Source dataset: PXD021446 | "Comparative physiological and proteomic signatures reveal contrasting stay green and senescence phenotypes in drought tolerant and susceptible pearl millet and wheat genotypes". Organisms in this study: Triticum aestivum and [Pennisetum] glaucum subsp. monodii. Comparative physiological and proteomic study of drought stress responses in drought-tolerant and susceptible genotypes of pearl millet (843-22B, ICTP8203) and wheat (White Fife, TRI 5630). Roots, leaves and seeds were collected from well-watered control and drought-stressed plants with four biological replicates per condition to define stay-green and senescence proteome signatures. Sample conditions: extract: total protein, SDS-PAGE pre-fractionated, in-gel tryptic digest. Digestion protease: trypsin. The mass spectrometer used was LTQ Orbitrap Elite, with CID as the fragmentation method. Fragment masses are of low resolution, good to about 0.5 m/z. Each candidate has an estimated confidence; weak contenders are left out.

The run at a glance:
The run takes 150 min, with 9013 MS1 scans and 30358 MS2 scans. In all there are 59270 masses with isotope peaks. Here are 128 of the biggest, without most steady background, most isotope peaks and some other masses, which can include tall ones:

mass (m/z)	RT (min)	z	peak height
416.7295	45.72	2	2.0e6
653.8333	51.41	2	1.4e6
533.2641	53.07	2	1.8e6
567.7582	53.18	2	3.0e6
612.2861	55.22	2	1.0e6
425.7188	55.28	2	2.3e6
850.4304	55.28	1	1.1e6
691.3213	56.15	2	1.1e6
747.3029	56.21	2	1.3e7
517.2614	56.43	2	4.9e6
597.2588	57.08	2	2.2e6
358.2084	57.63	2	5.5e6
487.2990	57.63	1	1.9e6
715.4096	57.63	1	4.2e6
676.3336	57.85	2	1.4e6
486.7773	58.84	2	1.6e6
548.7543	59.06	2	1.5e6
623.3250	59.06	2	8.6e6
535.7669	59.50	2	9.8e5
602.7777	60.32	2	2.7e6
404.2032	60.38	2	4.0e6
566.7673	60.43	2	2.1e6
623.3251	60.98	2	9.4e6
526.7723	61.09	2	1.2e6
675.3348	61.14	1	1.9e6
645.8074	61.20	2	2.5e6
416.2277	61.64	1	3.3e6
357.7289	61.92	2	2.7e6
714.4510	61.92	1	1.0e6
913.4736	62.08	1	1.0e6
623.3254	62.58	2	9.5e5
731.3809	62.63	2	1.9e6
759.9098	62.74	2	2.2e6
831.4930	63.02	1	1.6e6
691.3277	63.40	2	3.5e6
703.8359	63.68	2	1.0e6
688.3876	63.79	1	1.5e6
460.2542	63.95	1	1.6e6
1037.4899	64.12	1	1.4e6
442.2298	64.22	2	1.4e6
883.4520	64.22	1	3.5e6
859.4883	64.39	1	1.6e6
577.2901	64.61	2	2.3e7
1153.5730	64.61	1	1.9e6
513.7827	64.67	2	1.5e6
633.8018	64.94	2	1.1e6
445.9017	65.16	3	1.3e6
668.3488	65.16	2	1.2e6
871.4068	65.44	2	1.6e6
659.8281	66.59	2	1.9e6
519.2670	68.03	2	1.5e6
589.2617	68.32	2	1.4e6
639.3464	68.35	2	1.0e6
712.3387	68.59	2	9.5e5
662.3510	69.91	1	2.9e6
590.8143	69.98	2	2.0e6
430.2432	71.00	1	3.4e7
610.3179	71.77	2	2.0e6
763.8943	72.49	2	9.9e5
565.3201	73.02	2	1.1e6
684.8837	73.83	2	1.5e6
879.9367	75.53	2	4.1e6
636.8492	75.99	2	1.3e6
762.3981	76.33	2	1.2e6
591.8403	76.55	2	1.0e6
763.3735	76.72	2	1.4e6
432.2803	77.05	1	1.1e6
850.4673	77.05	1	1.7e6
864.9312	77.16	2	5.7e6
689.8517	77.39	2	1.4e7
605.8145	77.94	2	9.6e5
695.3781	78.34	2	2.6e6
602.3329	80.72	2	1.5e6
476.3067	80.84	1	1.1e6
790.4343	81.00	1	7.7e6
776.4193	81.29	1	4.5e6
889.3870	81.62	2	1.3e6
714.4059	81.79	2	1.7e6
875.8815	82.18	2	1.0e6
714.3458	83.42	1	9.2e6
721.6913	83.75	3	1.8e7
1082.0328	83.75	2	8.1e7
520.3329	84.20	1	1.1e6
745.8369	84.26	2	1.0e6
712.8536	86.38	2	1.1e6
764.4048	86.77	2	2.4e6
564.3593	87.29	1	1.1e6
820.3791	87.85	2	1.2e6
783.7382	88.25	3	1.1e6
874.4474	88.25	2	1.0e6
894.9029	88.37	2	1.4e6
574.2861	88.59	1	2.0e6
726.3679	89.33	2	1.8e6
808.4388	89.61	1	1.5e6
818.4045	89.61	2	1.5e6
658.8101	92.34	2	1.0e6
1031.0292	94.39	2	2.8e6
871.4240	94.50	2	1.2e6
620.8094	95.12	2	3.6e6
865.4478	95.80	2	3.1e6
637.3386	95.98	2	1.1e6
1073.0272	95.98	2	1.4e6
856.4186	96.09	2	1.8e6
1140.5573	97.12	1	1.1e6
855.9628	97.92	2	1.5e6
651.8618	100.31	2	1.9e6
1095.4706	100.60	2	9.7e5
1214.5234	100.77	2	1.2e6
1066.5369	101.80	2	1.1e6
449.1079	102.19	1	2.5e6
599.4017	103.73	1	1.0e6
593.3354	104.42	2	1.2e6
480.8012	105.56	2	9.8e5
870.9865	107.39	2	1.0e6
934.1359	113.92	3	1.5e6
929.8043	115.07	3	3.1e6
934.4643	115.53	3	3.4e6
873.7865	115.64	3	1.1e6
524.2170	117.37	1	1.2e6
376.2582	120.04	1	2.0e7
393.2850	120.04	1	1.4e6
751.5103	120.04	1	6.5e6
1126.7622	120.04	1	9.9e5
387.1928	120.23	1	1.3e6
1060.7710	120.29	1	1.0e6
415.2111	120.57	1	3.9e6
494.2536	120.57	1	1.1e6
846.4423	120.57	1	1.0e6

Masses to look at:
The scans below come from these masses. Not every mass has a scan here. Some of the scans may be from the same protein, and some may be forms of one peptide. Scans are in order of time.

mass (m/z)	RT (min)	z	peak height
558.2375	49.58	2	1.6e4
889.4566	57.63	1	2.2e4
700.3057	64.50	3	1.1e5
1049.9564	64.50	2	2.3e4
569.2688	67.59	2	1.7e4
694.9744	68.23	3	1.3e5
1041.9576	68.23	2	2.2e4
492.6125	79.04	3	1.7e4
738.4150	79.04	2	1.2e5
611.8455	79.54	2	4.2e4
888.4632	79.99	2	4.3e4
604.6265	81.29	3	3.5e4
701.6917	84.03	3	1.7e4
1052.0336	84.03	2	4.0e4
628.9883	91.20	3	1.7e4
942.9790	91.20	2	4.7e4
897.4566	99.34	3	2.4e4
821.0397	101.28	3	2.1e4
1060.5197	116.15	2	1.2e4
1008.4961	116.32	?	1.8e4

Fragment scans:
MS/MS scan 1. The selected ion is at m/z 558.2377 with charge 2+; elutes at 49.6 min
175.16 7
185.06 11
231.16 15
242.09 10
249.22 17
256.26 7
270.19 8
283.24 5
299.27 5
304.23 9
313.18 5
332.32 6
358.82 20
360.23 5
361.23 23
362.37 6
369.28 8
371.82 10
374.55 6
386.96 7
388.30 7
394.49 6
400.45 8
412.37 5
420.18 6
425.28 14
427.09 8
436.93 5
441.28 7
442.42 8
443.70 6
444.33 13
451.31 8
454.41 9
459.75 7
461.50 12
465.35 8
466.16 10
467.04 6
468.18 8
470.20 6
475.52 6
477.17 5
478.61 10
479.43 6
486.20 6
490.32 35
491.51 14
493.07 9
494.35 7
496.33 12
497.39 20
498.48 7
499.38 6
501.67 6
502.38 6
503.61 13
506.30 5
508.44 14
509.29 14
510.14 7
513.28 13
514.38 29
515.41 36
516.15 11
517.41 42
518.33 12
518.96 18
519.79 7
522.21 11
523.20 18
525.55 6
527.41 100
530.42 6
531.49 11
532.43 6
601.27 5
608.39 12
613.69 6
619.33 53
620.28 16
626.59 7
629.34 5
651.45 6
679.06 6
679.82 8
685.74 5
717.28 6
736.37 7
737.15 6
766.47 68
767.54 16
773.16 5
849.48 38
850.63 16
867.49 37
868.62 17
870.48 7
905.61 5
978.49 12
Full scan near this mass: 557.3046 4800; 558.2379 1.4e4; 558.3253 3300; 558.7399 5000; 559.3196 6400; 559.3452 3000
Proposed peptide: M[+15.9949]TTFEEGER 0.99
Protein: V-type proton ATPase catalytic subunit A (Q1W681, Triticum aestivum)
Assigned peaks: y1 at 175.16 | b2-H2O at 231.16 | b2 at 249.22 | y2 at 304.23 | b3-H2O at 332.32 | y3 at 361.23 | y3 isotope at 362.37 | y4 at 490.32 | y4 isotope at 491.51 | b4 at 497.39 | b4 isotope at 498.48 | y5-H2O at 601.27 | b5-H2O at 608.39 | y5 at 619.33 | y5 isotope at 620.28 | y6 at 766.47 | y6 isotope at 767.54 | y7 at 867.49 | y7 isotope at 868.62

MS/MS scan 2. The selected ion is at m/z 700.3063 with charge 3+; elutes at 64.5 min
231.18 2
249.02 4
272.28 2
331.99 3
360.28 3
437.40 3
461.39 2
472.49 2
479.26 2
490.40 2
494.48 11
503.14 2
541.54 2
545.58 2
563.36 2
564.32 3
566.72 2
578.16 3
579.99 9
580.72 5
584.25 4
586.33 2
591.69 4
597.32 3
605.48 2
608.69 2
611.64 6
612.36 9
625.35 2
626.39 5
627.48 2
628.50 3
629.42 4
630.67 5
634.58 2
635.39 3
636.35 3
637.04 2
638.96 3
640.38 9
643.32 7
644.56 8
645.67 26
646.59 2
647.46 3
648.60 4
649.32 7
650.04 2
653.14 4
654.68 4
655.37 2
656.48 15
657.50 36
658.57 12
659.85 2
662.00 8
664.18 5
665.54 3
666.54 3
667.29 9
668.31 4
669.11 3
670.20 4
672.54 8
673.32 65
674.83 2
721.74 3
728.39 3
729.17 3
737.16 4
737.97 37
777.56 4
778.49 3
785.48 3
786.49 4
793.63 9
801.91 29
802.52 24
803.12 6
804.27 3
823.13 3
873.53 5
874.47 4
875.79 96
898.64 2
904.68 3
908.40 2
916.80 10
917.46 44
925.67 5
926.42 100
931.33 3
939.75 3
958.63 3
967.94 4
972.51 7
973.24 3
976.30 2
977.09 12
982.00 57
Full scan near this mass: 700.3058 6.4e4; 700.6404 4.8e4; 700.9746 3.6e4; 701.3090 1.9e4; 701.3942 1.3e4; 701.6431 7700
Proposed peptide: M[+15.9949]TTFEEGERESEYGYVR 0.99
Protein: V-type proton ATPase catalytic subunit A (Q1W681, Triticum aestivum)
Assigned peaks: b2 at 249.02 | y4 at 494.48 | y9++ at 579.99 | b5 at 626.39 | b5 isotope at 627.48 | y5-NH3 at 640.38 | b11++ or y5 at 657.50 | y6 at 786.49 | y13++ at 801.91 | y7 at 873.53 | y14++ at 875.79

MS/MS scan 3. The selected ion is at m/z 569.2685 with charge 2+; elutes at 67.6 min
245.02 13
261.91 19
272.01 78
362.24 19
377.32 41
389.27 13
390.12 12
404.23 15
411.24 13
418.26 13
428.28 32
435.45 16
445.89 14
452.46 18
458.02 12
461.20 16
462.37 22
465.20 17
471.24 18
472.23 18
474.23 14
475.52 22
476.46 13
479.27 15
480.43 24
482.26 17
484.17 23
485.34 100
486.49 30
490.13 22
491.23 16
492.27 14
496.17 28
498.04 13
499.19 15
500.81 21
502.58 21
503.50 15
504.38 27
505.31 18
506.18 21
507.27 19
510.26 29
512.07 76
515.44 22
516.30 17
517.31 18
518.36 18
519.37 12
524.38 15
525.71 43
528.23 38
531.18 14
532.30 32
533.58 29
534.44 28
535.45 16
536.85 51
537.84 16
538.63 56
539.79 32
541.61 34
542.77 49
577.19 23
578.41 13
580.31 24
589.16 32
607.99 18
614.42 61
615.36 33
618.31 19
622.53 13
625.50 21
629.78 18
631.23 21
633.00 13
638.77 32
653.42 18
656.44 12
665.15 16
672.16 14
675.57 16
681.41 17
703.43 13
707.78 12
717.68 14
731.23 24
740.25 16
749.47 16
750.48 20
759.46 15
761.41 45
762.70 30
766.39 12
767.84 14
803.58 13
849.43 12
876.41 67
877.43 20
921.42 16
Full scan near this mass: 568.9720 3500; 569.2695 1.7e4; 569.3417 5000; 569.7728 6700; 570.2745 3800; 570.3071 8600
Proposed peptide: FNDFEGGVPR 0.90
Protein: Cell wall hydroxyproline-rich glycoprotein (LOC123040757, A0A3B5XWL8, Triticum aestivum)
Assigned peaks: b2-NH3 at 245.02 | y4-NH3 at 411.24 | y4 at 428.28 | y5 at 485.34 | y5 isotope at 486.49 | b4-H2O at 506.18 | y6 at 614.42 | y6 isotope at 615.36 | y7 at 761.41 | y8 at 876.41 | y8 isotope at 877.43

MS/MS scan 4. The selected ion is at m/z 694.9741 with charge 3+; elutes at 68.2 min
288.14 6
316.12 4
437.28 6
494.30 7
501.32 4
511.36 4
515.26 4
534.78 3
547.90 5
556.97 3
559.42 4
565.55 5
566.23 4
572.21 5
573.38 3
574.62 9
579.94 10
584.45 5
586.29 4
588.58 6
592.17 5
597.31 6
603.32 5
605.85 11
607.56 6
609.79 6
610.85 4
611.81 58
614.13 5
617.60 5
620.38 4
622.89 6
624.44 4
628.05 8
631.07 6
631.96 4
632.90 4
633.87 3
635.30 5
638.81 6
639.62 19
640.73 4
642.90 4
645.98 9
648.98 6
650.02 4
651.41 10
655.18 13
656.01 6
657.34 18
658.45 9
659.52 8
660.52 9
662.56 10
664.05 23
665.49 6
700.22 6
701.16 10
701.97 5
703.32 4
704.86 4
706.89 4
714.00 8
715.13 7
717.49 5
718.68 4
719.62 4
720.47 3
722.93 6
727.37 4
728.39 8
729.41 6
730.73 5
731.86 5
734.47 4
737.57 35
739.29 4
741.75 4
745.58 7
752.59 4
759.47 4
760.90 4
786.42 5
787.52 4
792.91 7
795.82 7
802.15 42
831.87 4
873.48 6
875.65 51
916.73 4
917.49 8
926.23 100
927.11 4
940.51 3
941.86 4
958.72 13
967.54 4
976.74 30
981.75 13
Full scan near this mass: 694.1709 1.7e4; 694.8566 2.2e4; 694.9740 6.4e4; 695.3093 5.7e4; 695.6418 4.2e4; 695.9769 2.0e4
Relative to scan 2, the neutral mass is about 16.00 Da lighter. The peaks in common include that scan's y4, y7, y9++, y13++ and y14++.
Proposed peptide: MTTFEEGERESEYGYVR 0.99
Protein: V-type proton ATPase catalytic subunit A (Q1W681, Triticum aestivum)
Assigned peaks: y4 at 494.30 | y9++ at 579.94 | b10++ at 605.85 | y16+++ at 651.41 | y5 at 657.34 | y5 isotope at 658.45 | y11-H2O++ at 664.05 | b12++ at 714.00 | y12-H2O++ at 728.39 | y12++ at 737.57 | b6 at 739.29 | y13++ at 802.15 | y7 at 873.48 | y14++ at 875.65 | y15++ at 926.23 | y16++ at 976.74

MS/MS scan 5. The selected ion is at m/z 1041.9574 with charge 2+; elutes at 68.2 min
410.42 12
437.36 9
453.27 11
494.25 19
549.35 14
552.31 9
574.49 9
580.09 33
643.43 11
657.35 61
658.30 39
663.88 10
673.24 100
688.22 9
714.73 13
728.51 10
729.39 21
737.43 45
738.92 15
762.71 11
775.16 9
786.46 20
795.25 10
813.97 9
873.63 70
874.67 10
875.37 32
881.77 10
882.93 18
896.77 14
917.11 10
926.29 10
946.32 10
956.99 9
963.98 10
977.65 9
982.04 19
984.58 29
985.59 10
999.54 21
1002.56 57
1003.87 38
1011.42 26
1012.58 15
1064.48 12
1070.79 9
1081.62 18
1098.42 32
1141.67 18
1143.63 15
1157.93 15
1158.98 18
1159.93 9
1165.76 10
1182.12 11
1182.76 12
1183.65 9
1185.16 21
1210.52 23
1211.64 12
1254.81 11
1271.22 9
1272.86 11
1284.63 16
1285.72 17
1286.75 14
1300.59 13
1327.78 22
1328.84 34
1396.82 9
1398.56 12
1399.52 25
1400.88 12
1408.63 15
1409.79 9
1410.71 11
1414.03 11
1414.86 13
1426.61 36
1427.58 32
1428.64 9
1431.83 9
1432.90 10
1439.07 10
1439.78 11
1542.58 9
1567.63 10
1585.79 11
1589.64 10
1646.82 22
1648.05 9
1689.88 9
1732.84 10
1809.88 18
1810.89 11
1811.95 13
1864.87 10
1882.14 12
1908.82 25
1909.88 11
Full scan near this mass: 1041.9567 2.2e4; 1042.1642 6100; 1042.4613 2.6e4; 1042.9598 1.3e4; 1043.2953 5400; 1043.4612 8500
Same neutral mass as scan 4, at another charge and at about the same time. Recurring here: scan 4's y4, y5, y7, y9++, y12++ and y14++.
Proposed peptide: MTTFEEGERESEYGYVR 0.99
Protein: V-type proton ATPase catalytic subunit A (Q1W681, Triticum aestivum)
Assigned peaks: y3 at 437.36 | a4 at 453.27 | y4 at 494.25 | y9++ at 580.09 | y5 at 657.35 | y11++ at 673.24 | y12++ at 737.43 | y6 at 786.46 | y7 at 873.63 | y7 isotope at 874.67 | y14++ at 875.37 | y8 at 1002.56 | b9-NH3 at 1064.48 | b9 at 1081.62 | b10 at 1210.52 | b10 isotope at 1211.64 | b12-H2O at 1408.63 | b12-H2O isotope at 1409.79 | b12 at 1426.61 | b12 isotope at 1427.58 | b13 at 1589.64 | b14 at 1646.82 | b15 at 1809.88 | b15 isotope at 1810.89 | b16 at 1908.82 | b16 isotope at 1909.88

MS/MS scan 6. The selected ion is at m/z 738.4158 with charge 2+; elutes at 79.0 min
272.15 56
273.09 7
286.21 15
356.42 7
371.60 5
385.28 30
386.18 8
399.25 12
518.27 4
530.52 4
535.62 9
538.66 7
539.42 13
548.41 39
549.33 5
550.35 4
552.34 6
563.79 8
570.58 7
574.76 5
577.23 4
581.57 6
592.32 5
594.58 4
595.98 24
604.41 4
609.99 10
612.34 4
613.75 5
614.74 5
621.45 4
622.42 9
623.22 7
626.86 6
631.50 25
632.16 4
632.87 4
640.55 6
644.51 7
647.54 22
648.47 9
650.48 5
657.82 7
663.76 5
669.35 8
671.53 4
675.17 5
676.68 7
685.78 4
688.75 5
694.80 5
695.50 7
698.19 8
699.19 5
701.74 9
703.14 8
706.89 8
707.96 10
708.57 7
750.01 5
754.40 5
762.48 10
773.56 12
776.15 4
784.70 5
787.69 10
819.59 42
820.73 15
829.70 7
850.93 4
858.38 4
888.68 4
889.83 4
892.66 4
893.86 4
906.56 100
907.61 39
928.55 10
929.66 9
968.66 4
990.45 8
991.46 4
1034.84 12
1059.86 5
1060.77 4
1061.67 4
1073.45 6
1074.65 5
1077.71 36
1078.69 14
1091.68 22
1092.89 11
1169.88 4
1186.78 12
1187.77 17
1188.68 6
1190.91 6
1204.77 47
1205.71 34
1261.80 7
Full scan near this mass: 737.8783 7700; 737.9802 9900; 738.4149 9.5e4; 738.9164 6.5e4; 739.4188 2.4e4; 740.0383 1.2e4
Proposed peptide: TIAIK[+43.0058]SGDVYIPR 0.90
Protein: V-type proton ATPase catalytic subunit A (Q1W681, Triticum aestivum)
Assigned peaks: y2 at 272.15 | b3 at 286.21 | y3 at 385.28 | y3 isotope at 386.18 | b4 at 399.25 | y9++ at 539.42 | y4 at 548.41 | y4 isotope at 549.33 | b5-H2O at 552.34 | b5 at 570.58 | y10++ at 595.98 | y11++ at 631.50 | b6-NH3 at 640.55 | y5 at 647.54 | y5 isotope at 648.47 | y6 at 762.48 | y7 at 819.59 | y7 isotope at 820.73 | b8 at 829.70 | y8 at 906.56 | y8 isotope at 907.61 | b9 at 928.55 | y9 at 1077.71 | y9 isotope at 1078.69 | b10 at 1091.68 | b11-H2O at 1186.78 | b11-NH3 at 1187.77 | b11-NH3 isotope at 1188.68 | b11 at 1204.77 | b11 isotope at 1205.71 | y11 at 1261.80

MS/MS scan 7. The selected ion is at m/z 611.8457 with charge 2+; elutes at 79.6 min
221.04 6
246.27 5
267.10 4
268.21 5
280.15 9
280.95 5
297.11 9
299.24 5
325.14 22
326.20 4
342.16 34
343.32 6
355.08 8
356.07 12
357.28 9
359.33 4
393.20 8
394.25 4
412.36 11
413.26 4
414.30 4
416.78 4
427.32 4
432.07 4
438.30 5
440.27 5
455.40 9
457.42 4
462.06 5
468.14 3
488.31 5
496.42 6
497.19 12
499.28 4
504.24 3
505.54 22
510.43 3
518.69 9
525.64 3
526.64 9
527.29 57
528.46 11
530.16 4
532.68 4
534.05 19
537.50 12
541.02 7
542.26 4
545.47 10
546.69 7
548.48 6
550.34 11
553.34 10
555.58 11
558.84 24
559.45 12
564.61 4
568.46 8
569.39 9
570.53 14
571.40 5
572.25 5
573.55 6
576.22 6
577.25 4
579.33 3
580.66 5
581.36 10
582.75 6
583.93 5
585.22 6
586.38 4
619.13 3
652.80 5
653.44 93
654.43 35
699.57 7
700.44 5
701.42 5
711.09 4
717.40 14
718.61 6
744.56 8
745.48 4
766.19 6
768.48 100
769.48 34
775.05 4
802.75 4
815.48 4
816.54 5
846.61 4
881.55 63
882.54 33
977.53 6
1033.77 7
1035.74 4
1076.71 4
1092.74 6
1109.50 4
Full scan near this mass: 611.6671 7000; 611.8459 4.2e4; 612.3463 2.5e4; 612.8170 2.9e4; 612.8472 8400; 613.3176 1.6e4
Proposed peptide: LGK[+43.0058]IDPYFVK 0.85
Protein: UDP-arabinopyranose mutase (LOC123097184, A0A3B6JJQ0, Triticum aestivum)
Assigned peaks: y2 at 246.27 | b3 at 342.16 | y3 at 393.20 | a4 at 427.32 | b4-NH3 at 438.30 | b4 at 455.40 | y8++ at 527.29 | b5-NH3 at 553.34 | y9++ at 555.58 | b5 at 570.53 | b5 isotope at 571.40 | y5 at 653.44 | y5 isotope at 654.43 | y6 at 768.48 | y6 isotope at 769.48 | y7 at 881.55 | y7 isotope at 882.54 | b8 at 977.53 | b9 at 1076.71

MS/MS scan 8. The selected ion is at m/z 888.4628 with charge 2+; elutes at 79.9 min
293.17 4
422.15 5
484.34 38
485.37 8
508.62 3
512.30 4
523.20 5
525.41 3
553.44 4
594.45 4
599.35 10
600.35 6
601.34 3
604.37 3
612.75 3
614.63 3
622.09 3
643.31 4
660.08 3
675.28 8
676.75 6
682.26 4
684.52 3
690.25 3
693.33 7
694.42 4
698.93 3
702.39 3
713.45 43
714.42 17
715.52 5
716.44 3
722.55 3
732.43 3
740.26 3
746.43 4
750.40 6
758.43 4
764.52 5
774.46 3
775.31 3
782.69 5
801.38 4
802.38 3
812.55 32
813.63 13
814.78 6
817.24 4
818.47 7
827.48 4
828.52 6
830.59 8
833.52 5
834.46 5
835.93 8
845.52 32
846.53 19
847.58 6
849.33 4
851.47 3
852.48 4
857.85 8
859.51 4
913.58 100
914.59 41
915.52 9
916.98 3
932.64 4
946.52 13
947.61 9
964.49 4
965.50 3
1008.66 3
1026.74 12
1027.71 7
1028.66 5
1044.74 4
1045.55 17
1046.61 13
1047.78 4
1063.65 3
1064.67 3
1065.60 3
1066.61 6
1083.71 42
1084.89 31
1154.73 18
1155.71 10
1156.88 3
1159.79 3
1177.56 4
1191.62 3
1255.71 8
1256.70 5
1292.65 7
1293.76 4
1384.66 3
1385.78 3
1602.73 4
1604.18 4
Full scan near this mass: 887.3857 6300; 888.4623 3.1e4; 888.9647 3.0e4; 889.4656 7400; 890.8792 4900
Proposed peptide: VYEETAGLTVNDPVLR 0.99
Protein: V-type proton ATPase catalytic subunit A (Q1W681, Triticum aestivum)
Assigned peaks: y4 at 484.34 | y4 isotope at 485.37 | y5 at 599.35 | b5-H2O at 604.37 | b6-H2O at 675.28 | b6 at 693.33 | b6 isotope at 694.42 | y6 at 713.45 | y6 isotope at 714.42 | b7-H2O at 732.43 | b7 at 750.40 | y7 at 812.55 | y7 isotope at 813.63 | b8-H2O at 845.52 | b8-H2O isotope at 846.53 | y8 at 913.58 | y8 isotope at 914.59 | b9-H2O at 946.52 | b9-H2O isotope at 947.61 | b9 at 964.49 | y9-H2O at 1008.66 | y9 at 1026.74 | y9 isotope at 1027.71 | b10-H2O at 1045.55 | b10-H2O isotope at 1046.61 | b10 at 1063.65 | y10-H2O at 1065.60 | y10-NH3 at 1066.61 | y10 at 1083.71 | y10 isotope at 1084.89 | y11 at 1154.73 | y11 isotope at 1155.71 | b11 at 1177.56 | y12 at 1255.71 | y12 isotope at 1256.70 | b12 at 1292.65 | b12 isotope at 1293.76

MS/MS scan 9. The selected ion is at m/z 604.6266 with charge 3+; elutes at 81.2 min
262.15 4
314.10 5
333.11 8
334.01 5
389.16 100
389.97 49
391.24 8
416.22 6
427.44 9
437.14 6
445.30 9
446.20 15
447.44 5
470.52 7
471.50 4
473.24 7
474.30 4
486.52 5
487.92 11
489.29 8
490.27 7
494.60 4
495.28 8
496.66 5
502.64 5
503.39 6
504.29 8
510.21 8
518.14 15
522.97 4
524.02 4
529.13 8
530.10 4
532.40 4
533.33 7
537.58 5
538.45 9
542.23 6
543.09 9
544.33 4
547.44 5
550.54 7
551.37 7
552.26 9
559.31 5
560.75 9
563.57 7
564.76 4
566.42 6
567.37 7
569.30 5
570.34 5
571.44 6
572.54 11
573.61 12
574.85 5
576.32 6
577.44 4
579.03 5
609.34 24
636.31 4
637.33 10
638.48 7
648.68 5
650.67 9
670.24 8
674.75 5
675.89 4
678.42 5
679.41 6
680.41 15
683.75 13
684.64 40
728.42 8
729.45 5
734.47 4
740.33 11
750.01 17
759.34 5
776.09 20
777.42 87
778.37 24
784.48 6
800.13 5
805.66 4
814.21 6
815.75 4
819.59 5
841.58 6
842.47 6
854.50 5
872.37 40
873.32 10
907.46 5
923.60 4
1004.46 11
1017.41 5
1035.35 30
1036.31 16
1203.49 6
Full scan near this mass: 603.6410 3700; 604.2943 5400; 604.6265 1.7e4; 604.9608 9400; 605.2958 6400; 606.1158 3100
Proposed peptide: LAEMPADSGYPAYLASR 0.99
Protein: V-type proton ATPase catalytic subunit A (Q1W681, Triticum aestivum)
Assigned peaks: y2 at 262.15 | b3 at 314.10 | y3 at 333.11 | y7++ at 389.16 | b4 at 445.30 | y4 at 446.20 | b10++ at 518.14 | b5 at 542.23 | y10++ at 543.09 | y5 at 609.34 | y6 at 680.41 | b13++ at 683.75 | y13++ at 684.64 | b14++ at 740.33 | y14++ at 750.01 | b15++ at 776.09 | y7 at 777.42 | y7 isotope at 778.37 | b9 at 872.37 | b9 isotope at 873.32 | b10-H2O at 1017.41 | b10 at 1035.35 | b10 isotope at 1036.31 | b12 at 1203.49

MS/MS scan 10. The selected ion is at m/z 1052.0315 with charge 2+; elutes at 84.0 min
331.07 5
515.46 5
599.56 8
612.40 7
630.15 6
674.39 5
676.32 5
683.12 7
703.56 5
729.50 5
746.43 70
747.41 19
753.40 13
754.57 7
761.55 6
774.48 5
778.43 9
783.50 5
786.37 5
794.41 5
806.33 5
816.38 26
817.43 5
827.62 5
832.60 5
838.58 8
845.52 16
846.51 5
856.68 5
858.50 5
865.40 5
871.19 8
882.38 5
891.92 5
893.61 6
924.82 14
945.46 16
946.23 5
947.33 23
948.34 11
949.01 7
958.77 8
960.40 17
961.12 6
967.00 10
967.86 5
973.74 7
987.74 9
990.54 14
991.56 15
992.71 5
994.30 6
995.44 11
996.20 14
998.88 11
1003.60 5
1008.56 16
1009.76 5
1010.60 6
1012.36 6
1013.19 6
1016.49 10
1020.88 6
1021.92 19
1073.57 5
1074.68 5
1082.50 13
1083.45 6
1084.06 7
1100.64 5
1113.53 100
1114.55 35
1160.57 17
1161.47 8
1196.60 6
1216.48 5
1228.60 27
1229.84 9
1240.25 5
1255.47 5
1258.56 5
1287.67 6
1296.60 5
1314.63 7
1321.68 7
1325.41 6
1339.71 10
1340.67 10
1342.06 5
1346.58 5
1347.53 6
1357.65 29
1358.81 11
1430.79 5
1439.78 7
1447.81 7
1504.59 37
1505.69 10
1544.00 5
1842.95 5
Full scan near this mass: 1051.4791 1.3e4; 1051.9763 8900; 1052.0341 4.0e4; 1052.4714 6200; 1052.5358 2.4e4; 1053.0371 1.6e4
Proposed peptide: no reliable match

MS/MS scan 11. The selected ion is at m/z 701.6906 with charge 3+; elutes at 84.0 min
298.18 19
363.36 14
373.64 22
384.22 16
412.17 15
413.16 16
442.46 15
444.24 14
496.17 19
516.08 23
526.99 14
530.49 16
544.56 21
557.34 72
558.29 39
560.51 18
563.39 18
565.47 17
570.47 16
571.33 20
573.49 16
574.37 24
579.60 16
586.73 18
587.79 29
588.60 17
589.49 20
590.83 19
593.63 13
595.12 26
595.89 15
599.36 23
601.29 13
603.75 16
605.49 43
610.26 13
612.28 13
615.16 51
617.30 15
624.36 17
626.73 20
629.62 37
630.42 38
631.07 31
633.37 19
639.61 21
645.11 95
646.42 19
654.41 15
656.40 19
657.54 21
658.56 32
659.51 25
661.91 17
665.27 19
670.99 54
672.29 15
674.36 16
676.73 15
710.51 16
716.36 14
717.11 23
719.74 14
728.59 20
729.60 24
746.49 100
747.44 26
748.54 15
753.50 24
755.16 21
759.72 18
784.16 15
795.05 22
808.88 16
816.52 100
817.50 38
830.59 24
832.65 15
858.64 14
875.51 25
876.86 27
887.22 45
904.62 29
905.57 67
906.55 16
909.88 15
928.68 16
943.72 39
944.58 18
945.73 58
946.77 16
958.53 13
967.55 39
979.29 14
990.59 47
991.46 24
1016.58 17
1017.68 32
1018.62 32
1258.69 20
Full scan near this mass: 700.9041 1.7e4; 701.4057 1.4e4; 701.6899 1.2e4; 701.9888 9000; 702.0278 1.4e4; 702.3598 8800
Proposed peptide: LVSQK[+43.0058]FEDPAEGEDALIAK 0.80; else [+43.0058]-LVSQKFEDPAEGEDALIAK 0.05
Same sequence; the site is what is uncertain.
Protein: a variant or close relative of V-type proton ATPase catalytic subunit A (Q1W681, Triticum aestivum)
Assigned peaks for the leading candidate: b9++ at 544.56 | y11++ at 557.34 | b5 at 599.36 | y12++ at 615.16 | y6 at 630.42 | y17+++ at 631.07 | b6 at 746.49 | b6 isotope at 747.44 | b14++ at 795.05 | y8 at 816.52 | y8 isotope at 817.50 | b15++ at 830.59 | b7 at 875.51 | b16++ at 887.22 | b17++ at 943.72 | y17++ or y9 at 945.73 | b18++ at 979.29 | b8 at 990.59 | b8 isotope at 991.46 | y10 at 1016.58

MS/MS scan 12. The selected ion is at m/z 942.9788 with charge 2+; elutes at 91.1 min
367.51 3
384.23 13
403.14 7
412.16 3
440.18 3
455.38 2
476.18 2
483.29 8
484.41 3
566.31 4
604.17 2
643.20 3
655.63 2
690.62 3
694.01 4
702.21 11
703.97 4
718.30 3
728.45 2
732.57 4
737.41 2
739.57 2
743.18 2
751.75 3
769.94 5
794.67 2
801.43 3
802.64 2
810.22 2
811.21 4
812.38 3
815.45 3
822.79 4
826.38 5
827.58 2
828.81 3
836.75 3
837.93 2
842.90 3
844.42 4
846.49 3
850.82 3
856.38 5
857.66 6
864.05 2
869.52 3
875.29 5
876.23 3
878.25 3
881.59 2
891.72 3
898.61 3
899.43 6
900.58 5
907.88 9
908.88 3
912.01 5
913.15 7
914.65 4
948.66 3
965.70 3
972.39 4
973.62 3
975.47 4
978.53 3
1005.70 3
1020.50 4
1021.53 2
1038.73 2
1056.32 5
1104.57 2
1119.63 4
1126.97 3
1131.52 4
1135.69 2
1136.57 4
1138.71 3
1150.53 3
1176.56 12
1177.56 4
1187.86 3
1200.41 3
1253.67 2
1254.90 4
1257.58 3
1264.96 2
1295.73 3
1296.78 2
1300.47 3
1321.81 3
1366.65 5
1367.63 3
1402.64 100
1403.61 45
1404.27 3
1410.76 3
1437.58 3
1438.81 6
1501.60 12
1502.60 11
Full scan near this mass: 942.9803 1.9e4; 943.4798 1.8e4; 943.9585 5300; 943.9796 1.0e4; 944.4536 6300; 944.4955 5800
Proposed peptide: VIK[+43.0058]VPEGFDYELYNR 0.60; else [+43.0058]-VIKVPEGFDYELYNR 0.25
Same sequence; the site is what is uncertain.
Protein: UDP-arabinopyranose mutase (LOC123097184, A0A3B6JJQ0, Triticum aestivum)
Assigned peaks for the leading candidate: b3 at 384.23 | a4 at 455.38 | b4 at 483.29 | b4 isotope at 484.41 | y11++ at 702.21 | y7 at 972.39 | y9 at 1176.56 | y9 isotope at 1177.56 | y11 at 1402.64 | y11 isotope at 1403.61 | y12 at 1501.60 | y12 isotope at 1502.60

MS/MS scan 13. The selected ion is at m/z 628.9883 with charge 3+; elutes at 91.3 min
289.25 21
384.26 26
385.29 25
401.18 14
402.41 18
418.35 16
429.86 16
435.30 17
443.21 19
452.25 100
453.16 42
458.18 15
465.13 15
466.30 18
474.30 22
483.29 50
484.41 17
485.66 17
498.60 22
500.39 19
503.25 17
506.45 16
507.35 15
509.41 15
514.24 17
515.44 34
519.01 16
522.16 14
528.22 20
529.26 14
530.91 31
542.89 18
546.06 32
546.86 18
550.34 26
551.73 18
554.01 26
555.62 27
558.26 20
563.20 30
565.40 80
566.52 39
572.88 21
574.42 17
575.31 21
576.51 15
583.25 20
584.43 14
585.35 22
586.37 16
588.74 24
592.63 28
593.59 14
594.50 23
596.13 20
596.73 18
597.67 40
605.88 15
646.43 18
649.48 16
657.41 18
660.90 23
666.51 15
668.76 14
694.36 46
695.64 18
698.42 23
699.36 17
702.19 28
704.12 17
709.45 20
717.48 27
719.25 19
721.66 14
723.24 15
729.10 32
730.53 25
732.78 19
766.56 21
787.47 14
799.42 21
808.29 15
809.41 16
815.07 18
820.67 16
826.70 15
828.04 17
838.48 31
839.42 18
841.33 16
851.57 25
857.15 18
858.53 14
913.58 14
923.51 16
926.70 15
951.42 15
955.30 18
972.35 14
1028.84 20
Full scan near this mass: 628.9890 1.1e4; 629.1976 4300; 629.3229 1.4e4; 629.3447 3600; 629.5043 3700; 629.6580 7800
Proposed peptide: VIK[+43.0058]VPEGFDYELYNR 0.60; else [+43.0058]-VIKVPEGFDYELYNR 0.25
Same sequence; the site is what is uncertain.
Protein: UDP-arabinopyranose mutase (LOC123097184, A0A3B6JJQ0, Triticum aestivum)
Assigned peaks for the leading candidate: y2 at 289.25 | b3 at 384.26 | y3 at 452.25 | y3 isotope at 453.16 | b4-NH3 at 466.30 | b4 at 483.29 | b4 isotope at 484.41 | y4 at 565.40 | y4 isotope at 566.52 | y9++ at 588.74 | b11++ at 660.90 | y5 at 694.36 | b6 at 709.45 | b12++ at 717.48 | b8 at 913.58 | y7 at 972.35

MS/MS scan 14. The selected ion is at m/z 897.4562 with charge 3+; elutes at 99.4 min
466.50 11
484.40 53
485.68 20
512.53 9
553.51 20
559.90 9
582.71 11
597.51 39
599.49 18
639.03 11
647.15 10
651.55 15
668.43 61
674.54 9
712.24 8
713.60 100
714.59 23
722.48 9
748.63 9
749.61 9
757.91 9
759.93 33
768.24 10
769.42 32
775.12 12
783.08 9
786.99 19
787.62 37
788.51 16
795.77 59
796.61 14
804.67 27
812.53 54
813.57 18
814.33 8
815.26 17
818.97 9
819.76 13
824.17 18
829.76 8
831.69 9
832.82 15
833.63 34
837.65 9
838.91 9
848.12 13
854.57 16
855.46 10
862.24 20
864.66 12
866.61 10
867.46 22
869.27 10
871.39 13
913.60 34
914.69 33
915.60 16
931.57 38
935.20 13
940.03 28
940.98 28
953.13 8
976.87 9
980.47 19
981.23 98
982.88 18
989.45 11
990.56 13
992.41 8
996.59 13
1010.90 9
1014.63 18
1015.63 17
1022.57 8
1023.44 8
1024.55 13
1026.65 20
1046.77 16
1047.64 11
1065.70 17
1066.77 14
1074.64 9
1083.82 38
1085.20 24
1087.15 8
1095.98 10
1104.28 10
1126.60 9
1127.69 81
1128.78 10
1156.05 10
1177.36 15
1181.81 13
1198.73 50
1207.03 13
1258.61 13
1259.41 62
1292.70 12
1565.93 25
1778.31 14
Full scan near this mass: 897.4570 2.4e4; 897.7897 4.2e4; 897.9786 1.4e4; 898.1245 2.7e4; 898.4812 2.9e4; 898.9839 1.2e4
Compared with scan 8, this peptide measures about 914.44 Da heavier. The peaks in common include that scan's y4, y5, y6, y7, y8, y9 and y10.
Proposed peptide: LEGDSATIQVYEETAGLTVNDPVLR 0.99
Protein: V-type proton ATPase catalytic subunit A (Q1W681, Triticum aestivum)
Assigned peaks: y4-H2O at 466.50 | y4 at 484.40 | y5 at 599.49 | b7 at 674.54 | y6 at 713.60 | y6 isotope at 714.59 | b14-H2O++ at 759.93 | b8 at 787.62 | b8 isotope at 788.51 | b15-H2O++ at 795.77 | b15++ at 804.67 | y7 at 812.53 | y7 isotope at 813.57 | b16-H2O++ at 824.17 | y15++ at 838.91 | y8 at 913.60 | b18++ at 940.03 | b10-H2O at 996.59 | b10 at 1014.63 | y9 at 1026.65 | b20++ at 1046.77 | y10-H2O at 1065.70 | y10-H2O isotope at 1066.77 | y10 at 1083.82 | b21++ at 1104.28

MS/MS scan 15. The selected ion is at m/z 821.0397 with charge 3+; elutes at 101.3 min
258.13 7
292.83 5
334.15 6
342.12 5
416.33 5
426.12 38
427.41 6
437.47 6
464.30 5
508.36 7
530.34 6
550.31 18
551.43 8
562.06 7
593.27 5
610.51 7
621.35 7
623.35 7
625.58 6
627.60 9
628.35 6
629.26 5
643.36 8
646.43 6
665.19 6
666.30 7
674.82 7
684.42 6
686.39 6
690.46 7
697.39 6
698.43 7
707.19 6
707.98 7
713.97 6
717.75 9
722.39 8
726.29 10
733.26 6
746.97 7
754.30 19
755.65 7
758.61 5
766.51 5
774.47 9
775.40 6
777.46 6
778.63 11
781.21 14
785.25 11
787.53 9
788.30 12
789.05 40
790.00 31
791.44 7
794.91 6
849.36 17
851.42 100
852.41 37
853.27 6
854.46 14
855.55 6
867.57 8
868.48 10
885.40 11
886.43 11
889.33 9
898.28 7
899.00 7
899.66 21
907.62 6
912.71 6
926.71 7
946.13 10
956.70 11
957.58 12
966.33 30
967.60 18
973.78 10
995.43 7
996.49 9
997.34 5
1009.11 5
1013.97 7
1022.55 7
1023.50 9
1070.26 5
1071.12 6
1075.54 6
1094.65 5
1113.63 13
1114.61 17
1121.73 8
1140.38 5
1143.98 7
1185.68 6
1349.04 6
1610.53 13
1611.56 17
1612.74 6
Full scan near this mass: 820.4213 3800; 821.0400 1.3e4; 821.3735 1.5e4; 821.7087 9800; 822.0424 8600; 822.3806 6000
Proposed peptide: no peptide assigned

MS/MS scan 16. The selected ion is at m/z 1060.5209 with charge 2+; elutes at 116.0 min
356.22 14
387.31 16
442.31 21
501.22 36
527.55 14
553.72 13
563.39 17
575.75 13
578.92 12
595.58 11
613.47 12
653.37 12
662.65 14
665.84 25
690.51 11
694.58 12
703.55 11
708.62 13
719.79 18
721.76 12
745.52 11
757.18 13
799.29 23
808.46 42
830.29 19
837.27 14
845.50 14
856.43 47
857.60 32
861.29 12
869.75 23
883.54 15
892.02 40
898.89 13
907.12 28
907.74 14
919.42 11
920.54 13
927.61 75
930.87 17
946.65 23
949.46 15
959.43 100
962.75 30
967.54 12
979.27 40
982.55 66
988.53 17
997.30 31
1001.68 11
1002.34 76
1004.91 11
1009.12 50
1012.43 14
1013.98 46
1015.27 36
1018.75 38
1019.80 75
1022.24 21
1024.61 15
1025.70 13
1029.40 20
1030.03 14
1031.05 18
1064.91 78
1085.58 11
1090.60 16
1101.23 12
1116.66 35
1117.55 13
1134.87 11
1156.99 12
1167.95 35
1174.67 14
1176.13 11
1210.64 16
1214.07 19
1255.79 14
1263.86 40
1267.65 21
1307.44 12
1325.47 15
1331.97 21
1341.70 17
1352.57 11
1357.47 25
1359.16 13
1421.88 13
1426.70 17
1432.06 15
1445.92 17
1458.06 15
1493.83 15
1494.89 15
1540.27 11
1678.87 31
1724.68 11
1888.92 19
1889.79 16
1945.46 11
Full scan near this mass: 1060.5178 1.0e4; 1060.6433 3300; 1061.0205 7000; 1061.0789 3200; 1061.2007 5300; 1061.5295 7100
Proposed peptide: [-17.0265]-QLIGPAMYFGLM[+15.9949]GDGQPIGR 0.90
Protein: UDP-arabinopyranose mutase (LOC123097184, A0A3B6JJQ0, Triticum aestivum)
Assigned peaks: y4 at 442.31 | b6 at 563.39 | b7 at 694.58 | y8 at 799.29 | y17++ at 892.02 | y9 at 946.65 | y11 at 1116.66 | y11 isotope at 1117.55 | b11 at 1174.67 | y12 at 1263.86 | y13 at 1426.70 | b14 at 1493.83 | b14 isotope at 1494.89 | b16 at 1678.87 | b18 at 1888.92 | b18 isotope at 1889.79

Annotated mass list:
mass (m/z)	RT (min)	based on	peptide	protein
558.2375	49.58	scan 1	M[+15.9949]TTFEEGER	V-type proton ATPase catalytic subunit A (Q1W681)
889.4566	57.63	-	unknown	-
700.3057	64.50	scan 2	M[+15.9949]TTFEEGERESEYGYVR	V-type proton ATPase catalytic subunit A (Q1W681)
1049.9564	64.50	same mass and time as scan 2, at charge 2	M[+15.9949]TTFEEGERESEYGYVR	V-type proton ATPase catalytic subunit A (Q1W681)
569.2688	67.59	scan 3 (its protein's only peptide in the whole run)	FNDFEGGVPR	Cell wall hydroxyproline-rich glycoprotein (A0A3B5XWL8) (rests on one peptide)
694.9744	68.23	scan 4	MTTFEEGERESEYGYVR	V-type proton ATPase catalytic subunit A (Q1W681)
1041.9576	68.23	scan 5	MTTFEEGERESEYGYVR	V-type proton ATPase catalytic subunit A (Q1W681)
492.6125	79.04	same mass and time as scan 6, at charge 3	TIAIK[+43.0058]SGDVYIPR	V-type proton ATPase catalytic subunit A (Q1W681)
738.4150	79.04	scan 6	TIAIK[+43.0058]SGDVYIPR	V-type proton ATPase catalytic subunit A (Q1W681)
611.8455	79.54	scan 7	LGK[+43.0058]IDPYFVK	UDP-arabinopyranose mutase (A0A3B6JJQ0)
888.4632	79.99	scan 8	VYEETAGLTVNDPVLR	V-type proton ATPase catalytic subunit A (Q1W681)
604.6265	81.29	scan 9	LAEMPADSGYPAYLASR	V-type proton ATPase catalytic subunit A (Q1W681)
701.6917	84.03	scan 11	LVSQK[+43.0058]FEDPAEGEDALIAK (site uncertain)	a variant or close relative of V-type proton ATPase catalytic subunit A (Q1W681)
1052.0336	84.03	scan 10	unknown	-
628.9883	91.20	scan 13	VIK[+43.0058]VPEGFDYELYNR (site uncertain)	UDP-arabinopyranose mutase (A0A3B6JJQ0)
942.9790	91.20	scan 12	VIK[+43.0058]VPEGFDYELYNR (site uncertain)	UDP-arabinopyranose mutase (A0A3B6JJQ0)
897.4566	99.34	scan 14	LEGDSATIQVYEETAGLTVNDPVLR	V-type proton ATPase catalytic subunit A (Q1W681)
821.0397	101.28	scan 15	unknown	-
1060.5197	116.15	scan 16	[-17.0265]-QLIGPAMYFGLM[+15.9949]GDGQPIGR	UDP-arabinopyranose mutase (A0A3B6JJQ0)
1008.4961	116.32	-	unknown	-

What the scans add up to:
- Scans 1, 2, 4, 5, 6, 8, 9, 11 and 14: 7 peptides of V-type proton ATPase catalytic subunit A (Q1W681, Triticum aestivum) or of its close relatives.
- Scans 7, 12, 13 and 16: 3 peptides of UDP-arabinopyranose mutase (LOC123097184, A0A3B6JJQ0, Triticum aestivum). These scans cover residues 58-72, 224-243 and 368-377 of its 409 residues.